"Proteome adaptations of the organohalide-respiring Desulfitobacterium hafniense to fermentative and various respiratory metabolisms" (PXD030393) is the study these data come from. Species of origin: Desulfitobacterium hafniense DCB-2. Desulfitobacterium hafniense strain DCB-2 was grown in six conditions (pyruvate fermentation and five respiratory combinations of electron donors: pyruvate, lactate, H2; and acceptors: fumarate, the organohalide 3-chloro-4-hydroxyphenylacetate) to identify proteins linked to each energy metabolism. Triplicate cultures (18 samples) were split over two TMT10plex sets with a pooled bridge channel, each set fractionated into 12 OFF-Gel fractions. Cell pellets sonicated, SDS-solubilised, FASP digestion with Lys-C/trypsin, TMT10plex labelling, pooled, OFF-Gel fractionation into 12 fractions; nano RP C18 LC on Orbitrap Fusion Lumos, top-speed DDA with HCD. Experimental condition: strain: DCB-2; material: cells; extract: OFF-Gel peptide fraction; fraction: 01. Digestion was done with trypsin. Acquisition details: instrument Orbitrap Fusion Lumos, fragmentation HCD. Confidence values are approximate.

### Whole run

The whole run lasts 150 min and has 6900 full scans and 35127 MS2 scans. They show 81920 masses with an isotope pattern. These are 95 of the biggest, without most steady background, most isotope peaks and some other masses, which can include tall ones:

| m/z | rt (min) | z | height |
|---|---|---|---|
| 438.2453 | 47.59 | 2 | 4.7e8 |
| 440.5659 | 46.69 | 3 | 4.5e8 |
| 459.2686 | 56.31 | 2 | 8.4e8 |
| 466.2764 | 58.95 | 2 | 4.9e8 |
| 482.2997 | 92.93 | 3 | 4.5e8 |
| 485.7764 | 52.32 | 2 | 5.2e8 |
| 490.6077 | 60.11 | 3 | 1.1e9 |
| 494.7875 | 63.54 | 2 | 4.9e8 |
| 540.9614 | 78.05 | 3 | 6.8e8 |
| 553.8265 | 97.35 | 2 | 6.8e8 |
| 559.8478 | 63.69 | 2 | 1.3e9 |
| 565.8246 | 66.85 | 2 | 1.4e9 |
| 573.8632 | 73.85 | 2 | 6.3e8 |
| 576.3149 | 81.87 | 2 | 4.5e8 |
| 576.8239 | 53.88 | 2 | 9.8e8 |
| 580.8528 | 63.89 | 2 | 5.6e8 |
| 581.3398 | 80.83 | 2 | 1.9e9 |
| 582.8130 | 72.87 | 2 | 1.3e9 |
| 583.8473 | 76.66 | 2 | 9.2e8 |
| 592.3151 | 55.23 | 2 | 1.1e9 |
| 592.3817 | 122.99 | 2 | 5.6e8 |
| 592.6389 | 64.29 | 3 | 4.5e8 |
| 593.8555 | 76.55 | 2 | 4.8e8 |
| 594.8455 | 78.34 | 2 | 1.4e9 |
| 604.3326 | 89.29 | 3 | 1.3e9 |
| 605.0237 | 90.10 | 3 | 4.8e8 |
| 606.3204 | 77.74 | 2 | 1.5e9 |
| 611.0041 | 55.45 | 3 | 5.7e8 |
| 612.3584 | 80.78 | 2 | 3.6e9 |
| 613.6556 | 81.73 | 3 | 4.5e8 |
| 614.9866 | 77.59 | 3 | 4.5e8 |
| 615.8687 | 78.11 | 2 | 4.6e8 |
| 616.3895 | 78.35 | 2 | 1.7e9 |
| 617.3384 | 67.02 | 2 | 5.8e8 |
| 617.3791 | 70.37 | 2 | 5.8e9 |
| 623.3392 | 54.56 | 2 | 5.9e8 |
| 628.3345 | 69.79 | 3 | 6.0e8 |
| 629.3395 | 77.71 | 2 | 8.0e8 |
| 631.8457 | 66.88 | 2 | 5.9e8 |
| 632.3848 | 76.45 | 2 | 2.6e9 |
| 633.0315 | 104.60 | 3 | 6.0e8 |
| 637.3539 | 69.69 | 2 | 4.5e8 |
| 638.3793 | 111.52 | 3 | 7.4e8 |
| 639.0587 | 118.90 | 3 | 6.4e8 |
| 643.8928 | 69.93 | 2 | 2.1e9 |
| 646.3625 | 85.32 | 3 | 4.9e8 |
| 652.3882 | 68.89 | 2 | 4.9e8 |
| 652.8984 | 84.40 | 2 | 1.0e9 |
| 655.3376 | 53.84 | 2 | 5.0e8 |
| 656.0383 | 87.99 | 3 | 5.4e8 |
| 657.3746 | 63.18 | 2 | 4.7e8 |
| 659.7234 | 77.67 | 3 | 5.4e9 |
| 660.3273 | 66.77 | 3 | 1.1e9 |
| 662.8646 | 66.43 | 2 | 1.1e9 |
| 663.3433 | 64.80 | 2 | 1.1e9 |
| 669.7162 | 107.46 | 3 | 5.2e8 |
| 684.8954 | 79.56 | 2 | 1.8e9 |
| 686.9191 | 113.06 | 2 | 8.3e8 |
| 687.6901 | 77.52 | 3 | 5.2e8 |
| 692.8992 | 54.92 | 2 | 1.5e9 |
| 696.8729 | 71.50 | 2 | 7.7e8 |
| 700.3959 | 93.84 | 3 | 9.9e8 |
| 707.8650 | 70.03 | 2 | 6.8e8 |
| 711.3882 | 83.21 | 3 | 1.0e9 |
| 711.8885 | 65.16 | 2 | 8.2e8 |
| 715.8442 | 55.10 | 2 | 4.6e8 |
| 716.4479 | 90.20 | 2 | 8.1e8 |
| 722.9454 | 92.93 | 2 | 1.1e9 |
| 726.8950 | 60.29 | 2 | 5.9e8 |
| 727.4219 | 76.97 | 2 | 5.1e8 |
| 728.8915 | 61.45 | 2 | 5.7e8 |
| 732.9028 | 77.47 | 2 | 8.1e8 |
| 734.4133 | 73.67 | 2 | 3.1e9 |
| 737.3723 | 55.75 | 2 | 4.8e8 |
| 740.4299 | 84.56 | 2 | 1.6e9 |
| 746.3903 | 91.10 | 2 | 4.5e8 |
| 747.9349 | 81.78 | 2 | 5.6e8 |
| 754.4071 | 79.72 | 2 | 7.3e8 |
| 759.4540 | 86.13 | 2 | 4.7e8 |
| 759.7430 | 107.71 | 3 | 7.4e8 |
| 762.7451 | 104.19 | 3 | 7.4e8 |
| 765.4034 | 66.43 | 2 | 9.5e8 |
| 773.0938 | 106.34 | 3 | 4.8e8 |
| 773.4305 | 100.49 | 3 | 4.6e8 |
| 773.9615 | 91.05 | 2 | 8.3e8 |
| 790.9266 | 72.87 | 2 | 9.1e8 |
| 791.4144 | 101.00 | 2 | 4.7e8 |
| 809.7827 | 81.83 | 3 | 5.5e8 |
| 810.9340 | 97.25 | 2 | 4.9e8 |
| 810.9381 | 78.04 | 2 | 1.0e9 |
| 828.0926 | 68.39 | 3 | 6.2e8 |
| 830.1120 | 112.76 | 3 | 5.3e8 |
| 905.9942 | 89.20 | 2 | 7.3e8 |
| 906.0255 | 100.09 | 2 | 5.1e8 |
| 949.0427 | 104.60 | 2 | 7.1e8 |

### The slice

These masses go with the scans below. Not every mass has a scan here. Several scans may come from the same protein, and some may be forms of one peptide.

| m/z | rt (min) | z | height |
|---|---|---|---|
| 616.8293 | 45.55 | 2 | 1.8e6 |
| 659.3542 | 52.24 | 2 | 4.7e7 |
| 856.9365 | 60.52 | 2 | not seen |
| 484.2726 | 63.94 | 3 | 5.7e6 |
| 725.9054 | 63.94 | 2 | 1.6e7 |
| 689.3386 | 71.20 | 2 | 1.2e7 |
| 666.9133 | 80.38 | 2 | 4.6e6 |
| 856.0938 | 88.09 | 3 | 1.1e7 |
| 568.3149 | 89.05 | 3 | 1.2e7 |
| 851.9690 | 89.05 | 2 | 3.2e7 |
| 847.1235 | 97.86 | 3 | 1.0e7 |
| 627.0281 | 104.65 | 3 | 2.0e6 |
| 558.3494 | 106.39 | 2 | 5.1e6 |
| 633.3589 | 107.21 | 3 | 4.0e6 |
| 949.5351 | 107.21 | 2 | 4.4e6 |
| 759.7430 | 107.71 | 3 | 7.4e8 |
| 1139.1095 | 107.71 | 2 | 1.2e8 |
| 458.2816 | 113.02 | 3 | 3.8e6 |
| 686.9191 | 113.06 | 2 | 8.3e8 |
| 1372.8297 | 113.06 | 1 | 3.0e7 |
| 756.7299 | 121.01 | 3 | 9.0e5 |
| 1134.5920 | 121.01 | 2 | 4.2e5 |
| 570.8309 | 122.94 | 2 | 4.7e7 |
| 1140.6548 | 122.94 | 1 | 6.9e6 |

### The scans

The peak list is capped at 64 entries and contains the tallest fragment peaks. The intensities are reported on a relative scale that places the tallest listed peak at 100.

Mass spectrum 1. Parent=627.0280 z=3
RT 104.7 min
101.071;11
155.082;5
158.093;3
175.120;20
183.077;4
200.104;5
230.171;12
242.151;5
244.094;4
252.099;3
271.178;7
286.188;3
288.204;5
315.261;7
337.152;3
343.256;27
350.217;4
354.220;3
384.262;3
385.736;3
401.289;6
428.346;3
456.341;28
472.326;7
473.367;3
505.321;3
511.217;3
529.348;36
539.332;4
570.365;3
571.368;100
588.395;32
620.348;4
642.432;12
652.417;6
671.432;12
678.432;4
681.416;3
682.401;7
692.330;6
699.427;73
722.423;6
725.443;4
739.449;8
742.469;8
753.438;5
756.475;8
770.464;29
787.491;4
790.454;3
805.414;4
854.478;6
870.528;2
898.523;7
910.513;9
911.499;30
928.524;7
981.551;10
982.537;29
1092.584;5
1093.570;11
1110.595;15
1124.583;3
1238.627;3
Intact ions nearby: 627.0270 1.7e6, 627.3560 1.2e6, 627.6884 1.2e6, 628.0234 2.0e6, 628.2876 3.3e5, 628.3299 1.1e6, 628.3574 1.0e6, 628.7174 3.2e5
Best match: [TMT6plex]-LLDQAQAGD[Dehydrated]NIGALLR, probability 25%; something unlisted, probability 75%
What each peak is:
y1 175.120
y2 288.204
y3 401.289
y4 472.326
y5 529.348
y6 642.432
y7 756.475
y9 910.513
y10 981.551
b1 343.256
b2 456.341
b3 571.368
b4 699.427
b5 770.464
b6 898.523
y1-NH3 158.093
y2-NH3 271.178
y3-NH3 384.262
y7-NH3 739.449
y11-NH3 1092.584
b4-H2O 681.416
b4-NH3 682.401
b5-NH3 753.438
a1 315.261
a2 428.346
a4 671.432
a5 742.469
a6 870.528
int(QA) 200.104
int(IGA) 242.151
int(DQ) 244.094
immonium Q 101.071
cleaved tag 230.171

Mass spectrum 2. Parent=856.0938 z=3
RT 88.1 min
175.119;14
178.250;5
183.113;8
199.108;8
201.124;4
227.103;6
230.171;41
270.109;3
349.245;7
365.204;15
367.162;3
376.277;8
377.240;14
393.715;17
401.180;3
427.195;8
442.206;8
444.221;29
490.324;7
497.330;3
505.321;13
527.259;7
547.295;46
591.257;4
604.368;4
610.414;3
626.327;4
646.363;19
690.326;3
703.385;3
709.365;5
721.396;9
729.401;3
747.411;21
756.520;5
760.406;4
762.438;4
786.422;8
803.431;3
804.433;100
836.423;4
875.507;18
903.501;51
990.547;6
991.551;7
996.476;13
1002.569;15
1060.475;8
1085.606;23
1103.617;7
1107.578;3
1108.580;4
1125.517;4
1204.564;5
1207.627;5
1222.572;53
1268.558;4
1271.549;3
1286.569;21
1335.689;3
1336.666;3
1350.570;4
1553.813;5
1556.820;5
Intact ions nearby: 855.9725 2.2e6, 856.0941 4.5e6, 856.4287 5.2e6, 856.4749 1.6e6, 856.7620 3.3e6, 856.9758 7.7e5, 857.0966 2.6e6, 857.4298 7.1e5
Best match: [TMT6plex]-TTDVTGVVTLPEGTEM[Oxidation]VM[Oxidation]PGDR, probability 99%
What each peak is:
y1 175.119
y4 444.221
y5 591.257
y6 690.326
y12 1350.570
b3 547.295
b4 646.363
b5 747.411
b6 804.433
b7 903.501
b8 1002.569
b9 1103.617
y4-NH3 427.195
y5-CH4SO 527.259
y6-CH4SO 626.327
y10-CH4SO 1060.475
y12-CH4SO 1286.569
b5-H2O 729.401
b6-H2O 786.422
b9-H2O 1085.606
a7 875.507
int(VT-H2O) 183.113
int(PE-CO) 199.108
int(VT) 201.124
int(PE) 227.103
int(PGD) 270.109
cleaved tag 230.171

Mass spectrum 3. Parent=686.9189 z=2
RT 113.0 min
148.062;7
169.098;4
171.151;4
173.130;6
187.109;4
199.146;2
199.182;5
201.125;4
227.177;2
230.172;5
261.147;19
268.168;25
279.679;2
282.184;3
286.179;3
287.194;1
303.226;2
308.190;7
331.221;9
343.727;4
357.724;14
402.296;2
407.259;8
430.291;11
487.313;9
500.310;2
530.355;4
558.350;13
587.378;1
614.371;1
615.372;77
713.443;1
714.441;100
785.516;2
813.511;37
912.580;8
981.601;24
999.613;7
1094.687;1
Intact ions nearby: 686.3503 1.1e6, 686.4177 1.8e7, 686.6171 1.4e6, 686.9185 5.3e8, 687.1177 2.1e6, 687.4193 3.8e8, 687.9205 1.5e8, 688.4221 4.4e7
Best match: [TMT6plex]-TVGAGVVVSIIE, probability 99%
What each peak is:
y1 148.062
y2 261.147
b1 331.221
b2 430.291
b3 487.313
b4 558.350
b5 615.372
b6 714.441
b7 813.511
b8 912.580
b9 999.613
b9-H2O 981.601
b10-H2O 1094.687
a1 303.226
a2 402.296
a4 530.355
a5 587.378
a7 785.516
int(VS-H2O) 169.098
int(VV-CO) 171.151
int(SI-CO) 173.130
int(VS) 187.109
int(VV) 199.146
int(II-CO) 199.182
int(SI) 201.125
int(II) 227.177
int(VVS-H2O) 268.168
int(VVS) 286.179
cleaved tag 230.172

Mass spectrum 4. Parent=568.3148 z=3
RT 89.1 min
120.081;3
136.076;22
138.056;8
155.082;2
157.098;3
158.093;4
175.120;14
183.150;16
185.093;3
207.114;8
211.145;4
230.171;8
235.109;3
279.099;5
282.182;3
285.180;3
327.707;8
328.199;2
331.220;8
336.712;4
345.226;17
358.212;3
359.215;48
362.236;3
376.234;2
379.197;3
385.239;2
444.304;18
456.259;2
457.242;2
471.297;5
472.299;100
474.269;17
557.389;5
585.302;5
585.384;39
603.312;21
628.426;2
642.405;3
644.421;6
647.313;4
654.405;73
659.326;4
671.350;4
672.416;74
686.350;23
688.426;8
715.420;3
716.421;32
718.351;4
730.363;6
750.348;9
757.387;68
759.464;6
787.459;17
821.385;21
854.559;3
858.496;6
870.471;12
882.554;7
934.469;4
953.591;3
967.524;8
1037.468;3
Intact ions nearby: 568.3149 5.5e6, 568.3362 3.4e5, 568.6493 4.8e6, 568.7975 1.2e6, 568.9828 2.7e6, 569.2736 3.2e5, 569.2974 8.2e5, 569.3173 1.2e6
Best match: [TMT6plex]-EIISPIAM[Oxidation]EEGLR, probability 99%
What each peak is:
y1 175.120
y3 345.226
y4 474.269
y5 603.312
y6 750.348
y7 821.385
y8 934.469
b1 359.215
b2 472.299
b3 585.384
b4 672.416
b6 882.554
b7 953.591
y1-NH3 158.093
y3-NH3 328.199
y4-H2O 456.259
y4-NH3 457.242
y5-H2O 585.302
y6-CH4SO 686.350
y7-CH4SO 757.387
y8-CH4SO 870.471
y9-CH4SO 967.524
b4-H2O 654.405
a1 331.220
a2 444.304
a3 557.389
a4 644.421
a6 854.559
int(SP-CO) 157.098
int(PI-CO) 183.150
int(SP) 185.093
int(PI) 211.145
int(PIA) 282.182
cleaved tag 230.171

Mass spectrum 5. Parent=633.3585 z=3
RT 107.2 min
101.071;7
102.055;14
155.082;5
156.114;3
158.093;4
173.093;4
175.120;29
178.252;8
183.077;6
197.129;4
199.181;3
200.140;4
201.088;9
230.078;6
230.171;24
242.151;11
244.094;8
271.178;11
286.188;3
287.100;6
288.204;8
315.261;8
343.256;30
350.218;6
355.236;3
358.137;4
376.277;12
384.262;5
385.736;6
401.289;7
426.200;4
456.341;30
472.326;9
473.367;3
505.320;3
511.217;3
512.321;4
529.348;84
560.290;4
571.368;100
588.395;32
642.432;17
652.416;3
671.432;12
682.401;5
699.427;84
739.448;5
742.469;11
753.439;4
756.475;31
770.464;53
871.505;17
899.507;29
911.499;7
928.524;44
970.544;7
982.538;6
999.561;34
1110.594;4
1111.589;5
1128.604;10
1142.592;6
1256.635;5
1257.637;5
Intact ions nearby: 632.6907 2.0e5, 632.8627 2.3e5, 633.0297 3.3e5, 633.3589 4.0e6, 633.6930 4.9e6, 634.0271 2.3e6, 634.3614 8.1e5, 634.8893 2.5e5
Best match: [TMT6plex]-LLDQAQ[Deamidated]AGDNIGALLR, probability 99%
What each peak is:
y1 175.120
y2 288.204
y3 401.289
y4 472.326
y5 529.348
y6 642.432
y7 756.475
y8 871.505
y9 928.524
y10 999.561
y11 1128.604
b1 343.256
b2 456.341
b3 571.368
b4 699.427
b5 770.464
b6 899.507
b7 970.544
b9 1142.592
b10 1256.635
y1-NH3 158.093
y2-NH3 271.178
y3-NH3 384.262
y5-NH3 512.321
y7-NH3 739.448
y9-NH3 911.499
y10-NH3 982.538
y11-H2O 1110.594
b4-NH3 682.401
b5-NH3 753.439
a1 315.261
a4 671.432
a5 742.469
int(AQ[Deamidated]-CO) 173.093
int(AQ[Deamidated]) 201.088
int(DN) 230.078
int(IGA) 242.151
int(DQ) 244.094
int(GDN) 287.100
int(IGAL) 355.236
int(AGDN) 358.137
immonium Q 101.071
cleaved tag 230.171
y11-H2O M+1 1111.589
b10 M+1 1257.637

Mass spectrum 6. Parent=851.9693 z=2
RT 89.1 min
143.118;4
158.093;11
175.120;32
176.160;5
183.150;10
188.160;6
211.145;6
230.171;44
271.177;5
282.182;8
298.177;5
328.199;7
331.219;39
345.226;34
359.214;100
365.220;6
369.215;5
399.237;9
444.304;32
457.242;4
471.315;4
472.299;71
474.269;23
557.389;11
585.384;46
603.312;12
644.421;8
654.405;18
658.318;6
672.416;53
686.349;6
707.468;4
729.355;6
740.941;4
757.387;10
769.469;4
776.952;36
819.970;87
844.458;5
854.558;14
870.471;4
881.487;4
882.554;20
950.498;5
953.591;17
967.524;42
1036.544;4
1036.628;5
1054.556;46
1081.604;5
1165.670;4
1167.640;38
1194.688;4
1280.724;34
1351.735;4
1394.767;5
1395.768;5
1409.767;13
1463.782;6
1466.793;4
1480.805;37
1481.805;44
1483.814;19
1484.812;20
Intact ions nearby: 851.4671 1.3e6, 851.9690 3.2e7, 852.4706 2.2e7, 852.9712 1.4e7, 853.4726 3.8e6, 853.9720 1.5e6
The same neutral mass as scan 4, in a different charge state and at about the same time. Recurring here: that scan's b3, b4, b6, b7, y1, y3, y4 and y5.
Best match: [TMT6plex]-EIISPIAM[Oxidation]EEGLR, probability 99%
What each peak is:
y1 175.120
y3 345.226
y4 474.269
y5 603.312
b1 359.214
b2 472.299
b3 585.384
b4 672.416
b5 769.469
b6 882.554
b7 953.591
y1-NH3 158.093
y2-NH3 271.177
y3-NH3 328.199
y4-NH3 457.242
y6-CH4SO 686.349
y7-CH4SO 757.387
y8-CH4SO 870.471
y9-CH4SO 967.524
y10-CH4SO 1054.556
y11-CH4SO 1167.640
y12-CH4SO 1280.724
b4-H2O 654.405
b8-CH4SO 1036.628
b9-CH4SO 1165.670
b11-CH4SO 1351.735
a1 331.219
a2 444.304
a3 557.389
a4 644.421
a6 854.558
p-CH4SO 2+ 819.970
int(PI-CO) 183.150
int(PI) 211.145
int(PIA) 282.182
int(ISP) 298.177
int(SPIA) 369.215
cleaved tag 230.171

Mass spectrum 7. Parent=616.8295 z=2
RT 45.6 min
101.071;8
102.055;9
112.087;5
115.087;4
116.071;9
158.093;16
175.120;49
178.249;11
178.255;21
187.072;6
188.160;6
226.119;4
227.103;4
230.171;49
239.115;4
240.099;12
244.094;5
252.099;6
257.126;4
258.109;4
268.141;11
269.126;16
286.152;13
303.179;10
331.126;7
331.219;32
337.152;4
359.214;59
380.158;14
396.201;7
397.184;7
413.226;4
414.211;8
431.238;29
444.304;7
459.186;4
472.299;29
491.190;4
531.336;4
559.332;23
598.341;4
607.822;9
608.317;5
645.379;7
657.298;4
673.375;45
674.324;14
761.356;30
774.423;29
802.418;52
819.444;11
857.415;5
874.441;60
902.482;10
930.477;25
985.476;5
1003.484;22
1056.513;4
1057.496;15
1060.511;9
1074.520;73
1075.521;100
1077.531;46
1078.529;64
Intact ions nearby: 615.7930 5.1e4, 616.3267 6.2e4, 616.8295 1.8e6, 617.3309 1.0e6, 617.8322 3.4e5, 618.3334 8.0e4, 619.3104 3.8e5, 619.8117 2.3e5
Best match: [TMT6plex]-ELSGGEQQR, probability 99%
What each peak is:
y1 175.120
y2 303.179
y3 431.238
y6 674.324
y7 761.356
y8 874.441
b1 359.214
b2 472.299
b3 559.332
b5 673.375
b6 802.418
b7 930.477
y1-NH3 158.093
y2-NH3 286.152
y3-H2O 413.226
y3-NH3 414.211
y6-NH3 657.298
y8-NH3 857.415
b4-H2O 598.341
a1 331.219
a2 444.304
a3 531.336
a5 645.379
a6 774.423
a7 902.482
p-H2O 2+ 607.822
p-NH3 2+ 608.317
int(GE) 187.072
int(EQ-H2O) 240.099
int(GGE) 244.094
int(QQ) 257.126
int(EQ) 258.109
int(SGGE) 331.126
immonium Q 101.071
immonium E 102.055
immonium R-NH3 112.087
cleaved tag 230.171

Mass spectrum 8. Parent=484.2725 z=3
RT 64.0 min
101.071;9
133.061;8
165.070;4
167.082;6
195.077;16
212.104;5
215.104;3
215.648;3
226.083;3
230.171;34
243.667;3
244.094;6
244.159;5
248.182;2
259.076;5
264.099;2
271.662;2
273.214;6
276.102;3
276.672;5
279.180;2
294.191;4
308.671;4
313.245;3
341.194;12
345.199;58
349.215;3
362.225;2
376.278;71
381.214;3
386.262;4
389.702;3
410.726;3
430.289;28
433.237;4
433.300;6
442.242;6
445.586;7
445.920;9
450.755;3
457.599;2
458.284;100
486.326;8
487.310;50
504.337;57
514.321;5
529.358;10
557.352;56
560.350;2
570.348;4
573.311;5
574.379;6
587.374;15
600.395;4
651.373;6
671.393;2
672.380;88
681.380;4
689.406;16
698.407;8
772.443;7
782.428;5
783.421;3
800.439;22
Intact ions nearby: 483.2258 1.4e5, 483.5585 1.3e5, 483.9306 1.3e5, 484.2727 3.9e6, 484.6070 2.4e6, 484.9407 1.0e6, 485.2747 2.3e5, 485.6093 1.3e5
Best match: [TMT6plex]-DIVDQM[Oxidation]QK[TMT6plex], probability 99%
What each peak is:
y1 376.278
y2 504.337
y3 651.373
b1 345.199
b2 458.284
b3 557.352
b4 672.380
b5 800.439
y2-H2O 486.326
y2-NH3 487.310
y2-NH3 2+ 244.159
y3-CH4SO 587.374
b5-H2O 782.428
a2 430.289
a3 529.358
a5 772.443
int(VD) 215.104
int(DQ) 244.094
int(QM[Oxidation]) 276.102
immonium Q 101.071
cleaved tag 230.171

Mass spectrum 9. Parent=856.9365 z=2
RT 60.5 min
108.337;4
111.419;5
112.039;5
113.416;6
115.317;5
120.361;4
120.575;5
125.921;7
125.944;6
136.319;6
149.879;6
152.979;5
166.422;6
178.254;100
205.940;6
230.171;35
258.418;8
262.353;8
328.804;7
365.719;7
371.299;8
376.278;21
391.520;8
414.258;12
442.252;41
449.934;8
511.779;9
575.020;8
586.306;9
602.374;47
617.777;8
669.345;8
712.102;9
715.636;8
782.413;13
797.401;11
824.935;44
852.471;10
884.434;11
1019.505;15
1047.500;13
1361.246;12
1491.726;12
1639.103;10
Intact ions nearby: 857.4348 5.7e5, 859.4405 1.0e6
Best match: [TMT6plex]-PDGSM[Oxidation]QSYPEK[TMT6plex], probability 99%
What each peak is:
y1 376.278
y3 602.374
y5 852.471
b2 442.252
b4 586.306
b5-CH4SO 669.345
b6-CH4SO 797.401
b7-CH4SO 884.434
b8-CH4SO 1047.500
a2 414.258
p-CH4SO 2+ 824.935
cleaved tag 230.171

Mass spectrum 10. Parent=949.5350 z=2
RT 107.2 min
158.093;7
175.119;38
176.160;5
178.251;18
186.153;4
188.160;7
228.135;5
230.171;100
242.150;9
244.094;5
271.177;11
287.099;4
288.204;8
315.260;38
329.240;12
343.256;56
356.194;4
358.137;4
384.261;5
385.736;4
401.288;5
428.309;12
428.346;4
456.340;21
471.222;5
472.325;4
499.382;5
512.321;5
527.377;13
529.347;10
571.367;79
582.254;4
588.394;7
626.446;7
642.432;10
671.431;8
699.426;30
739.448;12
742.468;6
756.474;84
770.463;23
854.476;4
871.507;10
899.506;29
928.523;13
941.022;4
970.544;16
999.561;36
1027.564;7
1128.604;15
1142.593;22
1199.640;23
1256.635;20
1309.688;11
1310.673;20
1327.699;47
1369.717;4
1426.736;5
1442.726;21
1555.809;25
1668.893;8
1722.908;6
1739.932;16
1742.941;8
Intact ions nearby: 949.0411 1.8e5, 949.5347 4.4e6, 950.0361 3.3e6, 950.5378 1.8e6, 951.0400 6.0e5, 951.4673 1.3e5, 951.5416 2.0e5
The same neutral mass as scan 5, in a different charge state and at about the same time. Recurring here: scan 5's y4, y5, y6, y7, y8, y9, y10 and y11.
Best match: [TMT6plex]-LLDQAQ[Deamidated]AGDNIGALLR, probability 99%
What each peak is:
y1 175.119
y2 288.204
y3 401.288
y4 472.325
y5 529.347
y6 642.432
y7 756.474
y8 871.507
y9 928.523
y10 999.561
y11 1128.604
y12 1199.640
y13 1327.699
y14 1442.726
y15 1555.809
b1 343.256
b2 456.340
b3 571.367
b4 699.426
b5 770.463
b6 899.506
b7 970.544
b8 1027.564
b9 1142.593
b10 1256.635
b11 1369.717
b12 1426.736
y1-NH3 158.093
y2-NH3 271.177
y3-NH3 384.261
y5-NH3 512.321
y7-NH3 739.448
y8-NH3 854.476
y13-H2O 1309.688
y13-NH3 1310.673
a1 315.260
a2 428.346
a4 671.431
a5 742.468
p-NH3 2+ 941.022
int(NI) 228.135
int(IGA) 242.150
int(DQ) 244.094
int(GDN) 287.099
int(NIGA) 356.194
int(AGDN) 358.137
cleaved tag 230.171

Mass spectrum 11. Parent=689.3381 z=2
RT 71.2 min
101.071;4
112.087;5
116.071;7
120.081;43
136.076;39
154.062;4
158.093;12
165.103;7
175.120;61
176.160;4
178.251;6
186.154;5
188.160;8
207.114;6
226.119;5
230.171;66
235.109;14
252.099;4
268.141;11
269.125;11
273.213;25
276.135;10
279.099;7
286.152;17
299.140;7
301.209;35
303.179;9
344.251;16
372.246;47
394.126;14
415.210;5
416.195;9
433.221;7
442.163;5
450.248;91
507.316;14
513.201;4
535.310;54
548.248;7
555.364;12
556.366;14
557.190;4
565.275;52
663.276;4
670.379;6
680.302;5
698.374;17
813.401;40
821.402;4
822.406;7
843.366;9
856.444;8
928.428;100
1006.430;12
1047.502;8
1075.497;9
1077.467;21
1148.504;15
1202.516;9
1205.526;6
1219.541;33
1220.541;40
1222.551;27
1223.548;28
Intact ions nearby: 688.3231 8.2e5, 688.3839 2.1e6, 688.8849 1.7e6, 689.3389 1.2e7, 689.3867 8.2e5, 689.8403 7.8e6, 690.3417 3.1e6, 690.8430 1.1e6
Best match: [TMT6plex]-AAYYDDFQR, probability 99%
What each peak is:
y1 175.120
y2 303.179
y3 450.248
y4 565.275
y5 680.302
y6 843.366
y7 1006.430
y8 1077.467
b1 301.209
b2 372.246
b3 535.310
b4 698.374
b5 813.401
b6 928.428
b7 1075.497
y1-NH3 158.093
y2-NH3 286.152
y3-NH3 433.221
y4-NH3 548.248
y5-NH3 663.276
a1 273.213
a2 344.251
a3 507.316
a4 670.379
a7 1047.502
int(AY-CO) 207.114
int(AY) 235.109
int(FQ) 276.135
int(YD) 279.099
int(YDD) 394.126
int(YYD) 442.163
int(AYYD) 513.201
int(YYDD) 557.190
immonium Q 101.071
immonium R-NH3 112.087
immonium F 120.081
immonium Y 136.076
cleaved tag 230.171

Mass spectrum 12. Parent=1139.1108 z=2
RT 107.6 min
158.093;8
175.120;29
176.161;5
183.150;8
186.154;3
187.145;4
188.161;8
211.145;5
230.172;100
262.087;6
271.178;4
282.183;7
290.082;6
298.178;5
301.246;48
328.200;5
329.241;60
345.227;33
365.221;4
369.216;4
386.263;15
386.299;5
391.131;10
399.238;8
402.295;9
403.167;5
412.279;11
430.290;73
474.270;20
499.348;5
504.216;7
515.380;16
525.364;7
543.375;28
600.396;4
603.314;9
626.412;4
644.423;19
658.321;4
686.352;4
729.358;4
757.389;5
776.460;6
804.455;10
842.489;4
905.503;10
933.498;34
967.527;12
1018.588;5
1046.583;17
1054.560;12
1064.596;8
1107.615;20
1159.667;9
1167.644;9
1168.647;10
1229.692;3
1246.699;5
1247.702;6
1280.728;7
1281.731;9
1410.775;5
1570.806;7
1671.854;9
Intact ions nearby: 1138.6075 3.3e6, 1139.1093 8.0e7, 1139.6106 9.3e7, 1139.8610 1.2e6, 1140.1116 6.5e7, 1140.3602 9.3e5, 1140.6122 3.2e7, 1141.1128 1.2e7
Against scan 6, this peptide measures about 574.28 Da heavier. Shared peaks include scan 6's y1, y3, y4 and y5. Moved by the same mass: that scan's b1 to 933.498 (b6 here), b2 to 1046.583 (b7 here), b3 to 1159.667 (b8 here), b4 to 1246.699 (b9 here).
Best match: [TMT6plex]-VTITC[Carbamidomethyl]EIISPIAM[Oxidation]EEGLR, probability 99%
What each peak is:
y1 175.120
y3 345.227
y4 474.270
y5 603.314
b1 329.241
b2 430.290
b3 543.375
b4 644.423
b5 804.455
b6 933.498
b7 1046.583
b8 1159.667
b9 1246.699
y1-NH3 158.093
y2-NH3 271.178
y3-NH3 328.200
y6-CH4SO 686.352
y7-CH4SO 757.389
y9-CH4SO 967.527
y10-CH4SO 1054.560
y11-CH4SO 1167.644
y12-CH4SO 1280.728
b2-H2O 412.279
b3-H2O 525.364
b4-H2O 626.412
a1 301.246
a2 402.295
a3 515.380
a5 776.460
a6 905.503
a7 1018.588
int(PI-CO) 183.150
int(PI) 211.145
int(TC[Carbamidomethyl]) 262.087
int(PIA) 282.183
int(C[Carbamidomethyl]E) 290.082
int(ISP) 298.178
int(SPIA) 369.216
int(TC[Carbamidomethyl]E) 391.131
int(C[Carbamidomethyl]EI) 403.167
int(ITC[Carbamidomethyl]E) 504.216
cleaved tag 230.172
y11-CH4SO M+1 1168.647
b9 M+1 1247.702
y12-CH4SO M+1 1281.731

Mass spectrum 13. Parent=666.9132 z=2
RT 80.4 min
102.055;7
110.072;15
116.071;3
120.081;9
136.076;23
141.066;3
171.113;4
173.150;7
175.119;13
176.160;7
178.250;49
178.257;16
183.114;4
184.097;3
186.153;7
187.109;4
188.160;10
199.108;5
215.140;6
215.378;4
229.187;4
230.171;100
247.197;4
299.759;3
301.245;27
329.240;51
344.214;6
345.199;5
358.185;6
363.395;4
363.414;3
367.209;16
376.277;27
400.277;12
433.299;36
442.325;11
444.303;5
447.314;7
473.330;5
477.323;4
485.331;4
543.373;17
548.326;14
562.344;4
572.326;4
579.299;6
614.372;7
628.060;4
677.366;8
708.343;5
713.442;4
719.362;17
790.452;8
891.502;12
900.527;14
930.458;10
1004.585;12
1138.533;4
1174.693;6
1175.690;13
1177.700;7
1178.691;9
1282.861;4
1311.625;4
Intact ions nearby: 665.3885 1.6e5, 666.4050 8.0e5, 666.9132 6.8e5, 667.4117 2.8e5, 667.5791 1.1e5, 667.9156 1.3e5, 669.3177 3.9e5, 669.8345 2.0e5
Best match: [TMT6plex]-VITIEDGK[TMT6plex], probability 99%
What each peak is:
y1 376.277
y2 433.299
y3 548.326
y4 677.366
y5 790.452
y6 891.502
y7 1004.585
b1 329.240
b2 442.325
b3 543.373
b6 900.527
a1 301.245
immonium E 102.055
cleaved tag 230.171

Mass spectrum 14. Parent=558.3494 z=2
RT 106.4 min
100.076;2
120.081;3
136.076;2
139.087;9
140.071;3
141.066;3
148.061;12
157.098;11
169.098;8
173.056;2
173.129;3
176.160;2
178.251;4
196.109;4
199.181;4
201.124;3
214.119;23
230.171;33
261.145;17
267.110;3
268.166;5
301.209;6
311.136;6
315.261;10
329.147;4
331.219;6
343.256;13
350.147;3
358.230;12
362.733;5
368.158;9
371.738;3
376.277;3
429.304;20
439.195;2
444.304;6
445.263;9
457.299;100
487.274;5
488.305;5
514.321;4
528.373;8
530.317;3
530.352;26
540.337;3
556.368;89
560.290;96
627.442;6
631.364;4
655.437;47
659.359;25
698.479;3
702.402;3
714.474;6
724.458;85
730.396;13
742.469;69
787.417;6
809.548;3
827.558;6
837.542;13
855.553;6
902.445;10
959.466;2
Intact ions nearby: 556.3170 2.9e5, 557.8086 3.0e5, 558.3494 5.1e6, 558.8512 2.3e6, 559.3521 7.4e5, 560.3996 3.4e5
Compared with scan 3, this peptide measures about 257.14 Da lighter. The peaks in common include that scan's y1 and y2. Shifted by that mass: that scan's b4 to 301.209 (b1 here), b5 to 358.230 (b2 here), b6 to 457.299 (b3 here), b7 to 556.368 (b4 here), b8 to 655.437 (b5 here).
Best match: [TMT6plex]-AGVVVSIIE, probability 99%
What each peak is:
y1 148.061
y2 261.145
b1 301.209
b2 358.230
b3 457.299
b4 556.368
b5 655.437
b6 742.469
b7 855.553
b6-H2O 724.458
b7-H2O 837.542
a3 429.304
a4 528.373
a5 627.442
a6 714.474
a7 827.558
int(GV) 157.098
int(SI-CO) 173.129
int(SI) 201.124
cleaved tag 230.171

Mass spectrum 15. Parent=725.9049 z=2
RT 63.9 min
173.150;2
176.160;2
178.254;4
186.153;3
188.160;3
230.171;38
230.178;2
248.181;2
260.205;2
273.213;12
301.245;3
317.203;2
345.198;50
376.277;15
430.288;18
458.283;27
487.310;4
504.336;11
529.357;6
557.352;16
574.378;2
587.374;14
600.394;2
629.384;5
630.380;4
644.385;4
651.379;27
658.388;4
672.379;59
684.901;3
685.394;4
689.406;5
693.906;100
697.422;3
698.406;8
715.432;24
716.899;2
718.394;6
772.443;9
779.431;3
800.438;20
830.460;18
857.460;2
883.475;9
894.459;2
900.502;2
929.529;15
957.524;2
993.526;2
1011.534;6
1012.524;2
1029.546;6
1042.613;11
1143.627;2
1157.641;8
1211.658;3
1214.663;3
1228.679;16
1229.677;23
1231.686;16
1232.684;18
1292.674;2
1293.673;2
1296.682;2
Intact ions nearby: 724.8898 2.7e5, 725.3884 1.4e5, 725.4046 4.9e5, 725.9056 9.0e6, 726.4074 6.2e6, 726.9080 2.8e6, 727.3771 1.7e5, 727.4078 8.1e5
Same neutral mass as scan 8, at another charge and at about the same time. Recurring here: scan 8's b1, b2, b3, b4, b5, y1 and y2.
Best match: [TMT6plex]-DIVDQM[Oxidation]QK[TMT6plex], probability 99%
What each peak is:
y1 376.277
y2 504.336
y4 779.431
y5 894.459
y6 993.526
b1 345.198
b2 458.283
b3 557.352
b4 672.379
b5 800.438
y2-NH3 487.310
y3-CH4SO 587.374
y4-CH4SO 715.432
y5-CH4SO 830.460
y6-CH4SO 929.529
y7-CH4SO 1042.613
b6-CH4SO 883.475
b7-CH4SO 1011.534
a1 317.203
a2 430.288
a3 529.357
a4 644.385
a5 772.443
p-CH4SO 2+ 693.906
p-H2O 2+ 716.899
cleaved tag 230.171

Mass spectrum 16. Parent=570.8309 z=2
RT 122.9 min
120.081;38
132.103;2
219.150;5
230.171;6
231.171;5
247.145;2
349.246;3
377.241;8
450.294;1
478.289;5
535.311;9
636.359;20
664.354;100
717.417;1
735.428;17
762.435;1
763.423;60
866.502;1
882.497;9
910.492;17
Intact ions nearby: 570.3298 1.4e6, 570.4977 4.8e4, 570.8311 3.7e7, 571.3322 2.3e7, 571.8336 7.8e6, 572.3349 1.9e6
Best match: [TMT6plex]-FTGEVFVL, probability 99%
What each peak is:
y1 132.103
y2 231.171
b1 377.241
b2 478.289
b3 535.311
b4 664.354
b5 763.423
b6 910.492
a1 349.246
a2 450.294
a4 636.359
a5 735.428
a6 882.497
int(VF-CO) 219.150
int(VF) 247.145
immonium F 120.081
cleaved tag 230.171

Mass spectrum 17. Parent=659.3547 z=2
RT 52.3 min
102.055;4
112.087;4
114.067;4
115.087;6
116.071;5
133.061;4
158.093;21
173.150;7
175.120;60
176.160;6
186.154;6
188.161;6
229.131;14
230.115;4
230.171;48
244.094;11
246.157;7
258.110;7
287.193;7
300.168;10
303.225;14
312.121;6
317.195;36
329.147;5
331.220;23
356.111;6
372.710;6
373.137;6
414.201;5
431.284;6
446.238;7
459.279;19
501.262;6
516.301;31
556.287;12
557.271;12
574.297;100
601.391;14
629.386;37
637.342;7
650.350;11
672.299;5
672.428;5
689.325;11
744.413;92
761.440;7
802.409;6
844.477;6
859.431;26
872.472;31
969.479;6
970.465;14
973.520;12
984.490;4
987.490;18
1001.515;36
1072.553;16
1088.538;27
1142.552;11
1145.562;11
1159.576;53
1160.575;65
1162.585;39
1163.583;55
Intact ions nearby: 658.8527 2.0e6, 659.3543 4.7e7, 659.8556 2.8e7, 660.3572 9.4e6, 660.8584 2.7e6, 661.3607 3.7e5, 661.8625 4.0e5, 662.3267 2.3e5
Best match: [TMT6plex]-TQGLDQEAAR, probability 99%
What each peak is:
y1 175.120
y2 246.157
y3 317.195
y4 446.238
y5 574.297
y6 689.325
y7 802.409
y8 859.431
y9 987.490
b1 331.220
b2 459.279
b3 516.301
b4 629.386
b5 744.413
b6 872.472
b7 1001.515
b8 1072.553
y1-NH3 158.093
y2-NH3 229.131
y3-NH3 300.168
y5-H2O 556.287
y5-NH3 557.271
y6-NH3 672.299
y9-H2O 969.479
y9-NH3 970.465
b7-NH3 984.490
a1 303.225
a2 431.284
a4 601.391
a6 844.477
a7 973.520
p-H2O 2+ 650.350
int(QE-CO) 230.115
int(DQ) 244.094
int(QE) 258.110
int(QEA) 329.147
int(DQE) 373.137
int(QGLD) 414.201
immonium E 102.055
immonium R-NH3 112.087
cleaved tag 230.171

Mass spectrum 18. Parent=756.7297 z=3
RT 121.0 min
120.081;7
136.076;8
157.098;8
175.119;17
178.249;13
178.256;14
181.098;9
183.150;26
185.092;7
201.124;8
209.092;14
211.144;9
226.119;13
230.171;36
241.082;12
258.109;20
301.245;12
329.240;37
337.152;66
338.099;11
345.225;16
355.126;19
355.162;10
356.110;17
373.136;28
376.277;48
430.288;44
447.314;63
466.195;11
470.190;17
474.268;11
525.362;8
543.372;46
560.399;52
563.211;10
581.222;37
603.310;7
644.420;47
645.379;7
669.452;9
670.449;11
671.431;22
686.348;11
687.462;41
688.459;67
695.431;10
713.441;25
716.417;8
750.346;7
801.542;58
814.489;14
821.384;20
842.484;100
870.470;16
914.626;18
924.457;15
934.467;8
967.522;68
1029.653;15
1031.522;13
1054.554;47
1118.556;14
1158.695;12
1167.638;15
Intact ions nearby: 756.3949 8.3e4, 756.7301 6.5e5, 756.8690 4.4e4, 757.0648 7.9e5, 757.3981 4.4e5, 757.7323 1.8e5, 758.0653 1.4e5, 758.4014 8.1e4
Against scan 12, the neutral mass is about 9.04 Da lighter. Shared peaks include that scan's b1, b2, b3, b4, y1, y3, y4 and y5. Moved by the same mass: that scan's b6 to 924.457.
Best match: [TMT6plex]-VTITC[Trioxidation]EIISPIAM[Oxidation]EEGLR, probability 90%
What each peak is:
y1 175.119
y3 345.225
y4 474.268
y5 603.310
y6 750.346
y7 821.384
y8 934.467
y9 1031.522
y10 1118.556
b1 329.240
b2 430.288
b3 543.372
b4 644.420
b6 924.457
y6-CH4SO 686.348
y8-CH4SO 870.470
y9-CH4SO 967.522
y10-CH4SO 1054.554
y11-CH4SO 1167.638
b3-H2O 525.362
a1 301.245
cleaved tag 230.171

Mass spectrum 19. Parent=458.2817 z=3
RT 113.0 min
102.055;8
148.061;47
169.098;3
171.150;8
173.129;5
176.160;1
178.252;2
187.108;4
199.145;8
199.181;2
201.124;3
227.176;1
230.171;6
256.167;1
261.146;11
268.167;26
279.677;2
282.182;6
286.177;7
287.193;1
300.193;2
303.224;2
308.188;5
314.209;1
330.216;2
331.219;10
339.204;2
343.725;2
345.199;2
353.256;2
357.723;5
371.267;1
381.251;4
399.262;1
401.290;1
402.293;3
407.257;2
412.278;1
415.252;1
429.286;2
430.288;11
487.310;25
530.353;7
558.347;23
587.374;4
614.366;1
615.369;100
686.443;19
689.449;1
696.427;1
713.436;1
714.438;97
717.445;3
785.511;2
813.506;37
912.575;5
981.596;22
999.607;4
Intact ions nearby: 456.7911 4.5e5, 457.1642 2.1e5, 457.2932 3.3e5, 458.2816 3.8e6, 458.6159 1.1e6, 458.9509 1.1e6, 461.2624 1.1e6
The same neutral mass as scan 3, in a different charge state and at about the same time. The peaks in common include scan 3's b4, b5, b6, b7, b8, b9, y1 and y2.
Best match: [TMT6plex]-TVGAGVVVSIIE, probability 99%
What each peak is:
y1 148.061
y2 261.146
b1 331.219
b2 430.288
b3 487.310
b4 558.347
b5 615.369
b6 714.438
b7 813.506
b8 912.575
b9 999.607
b2-H2O 412.278
b6-H2O 696.427
b9-H2O 981.596
a1 303.224
a2 402.293
a4 530.353
a5 587.374
a6 686.443
a7 785.511
int(VS-H2O) 169.098
int(VV-CO) 171.150
int(SI-CO) 173.129
int(VS) 187.108
int(VV) 199.145
int(II-CO) 199.181
int(SI) 201.124
int(II) 227.176
int(GVV) 256.167
int(VVS-H2O) 268.167
int(VSI-H2O) 282.182
int(VVS) 286.177
int(VSI) 300.193
int(SII) 314.209
int(VVSI) 399.262
immonium E 102.055
cleaved tag 230.171

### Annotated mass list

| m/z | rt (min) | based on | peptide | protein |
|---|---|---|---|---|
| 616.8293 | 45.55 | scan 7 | [TMT6plex]-ELSGGEQQR | ftsE |
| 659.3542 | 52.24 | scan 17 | [TMT6plex]-TQGLDQEAAR | Putative zinc ribbon domain-containing protein (B8FSI2) |
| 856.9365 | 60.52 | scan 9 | [TMT6plex]-PDGSM[Oxidation]QSYPEK[TMT6plex] | Putative zinc ribbon domain-containing protein (B8FSI2) |
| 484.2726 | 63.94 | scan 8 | [TMT6plex]-DIVDQM[Oxidation]QK[TMT6plex] | ftsE |
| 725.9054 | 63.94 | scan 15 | [TMT6plex]-DIVDQM[Oxidation]QK[TMT6plex] | ftsE |
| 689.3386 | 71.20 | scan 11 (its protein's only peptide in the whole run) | [TMT6plex]-AAYYDDFQR | Methionine synthase (B8FTB5) (rests on one peptide) |
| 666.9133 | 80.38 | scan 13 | [TMT6plex]-VITIEDGK[TMT6plex] | ftsE |
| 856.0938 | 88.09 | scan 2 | [TMT6plex]-TTDVTGVVTLPEGTEM[Oxidation]VM[Oxidation]PGDR | tuf |
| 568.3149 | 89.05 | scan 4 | [TMT6plex]-EIISPIAM[Oxidation]EEGLR | tuf |
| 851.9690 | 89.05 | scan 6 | [TMT6plex]-EIISPIAM[Oxidation]EEGLR | tuf |
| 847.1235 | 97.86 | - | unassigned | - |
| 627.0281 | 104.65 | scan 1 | [TMT6plex]-LLDQAQAGD[Dehydrated]NIGALLR (only a guess) | tuf, if the peptide is right |
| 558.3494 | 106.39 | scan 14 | [TMT6plex]-AGVVVSIIE | tuf |
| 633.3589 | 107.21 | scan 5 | [TMT6plex]-LLDQAQ[Deamidated]AGDNIGALLR | tuf |
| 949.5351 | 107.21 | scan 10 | [TMT6plex]-LLDQAQ[Deamidated]AGDNIGALLR | tuf |
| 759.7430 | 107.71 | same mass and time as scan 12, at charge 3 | [TMT6plex]-VTITC[Carbamidomethyl]EIISPIAM[Oxidation]EEGLR | tuf |
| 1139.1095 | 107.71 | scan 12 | [TMT6plex]-VTITC[Carbamidomethyl]EIISPIAM[Oxidation]EEGLR | tuf |
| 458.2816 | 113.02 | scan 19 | [TMT6plex]-TVGAGVVVSIIE | tuf |
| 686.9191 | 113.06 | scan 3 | [TMT6plex]-TVGAGVVVSIIE | tuf |
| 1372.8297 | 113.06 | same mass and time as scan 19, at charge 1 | [TMT6plex]-TVGAGVVVSIIE | tuf |
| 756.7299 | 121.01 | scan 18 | [TMT6plex]-VTITC[Trioxidation]EIISPIAM[Oxidation]EEGLR | tuf |
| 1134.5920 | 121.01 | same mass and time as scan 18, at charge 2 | [TMT6plex]-VTITC[Trioxidation]EIISPIAM[Oxidation]EEGLR | tuf |
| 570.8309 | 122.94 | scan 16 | [TMT6plex]-FTGEVFVL | tuf |
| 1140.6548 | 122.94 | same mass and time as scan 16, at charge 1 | [TMT6plex]-FTGEVFVL | tuf |

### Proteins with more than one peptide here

- Scans 2, 3, 4, 5, 6, 10, 12, 14, 16, 18 and 19: 7 peptides of Elongation factor Tu (tuf, B8G1W4). These scans cover residues 271-286, 311-318, 341-380 and 389-400 of its 400 residues. Scan 1 may belong here too.
- Scans 7, 8, 13 and 15: 3 peptides of Cell division ATP-binding protein FtsE (ftsE, B8FYY5). These scans cover residues 137-145, 198-205 and 207-214 of its 228 residues.
- Scans 9 and 17: 2 peptides of Putative zinc ribbon domain-containing protein (Dhaf_3957, B8FSI2). These scans cover residues 33-43 and 54-63 of its 80 residues.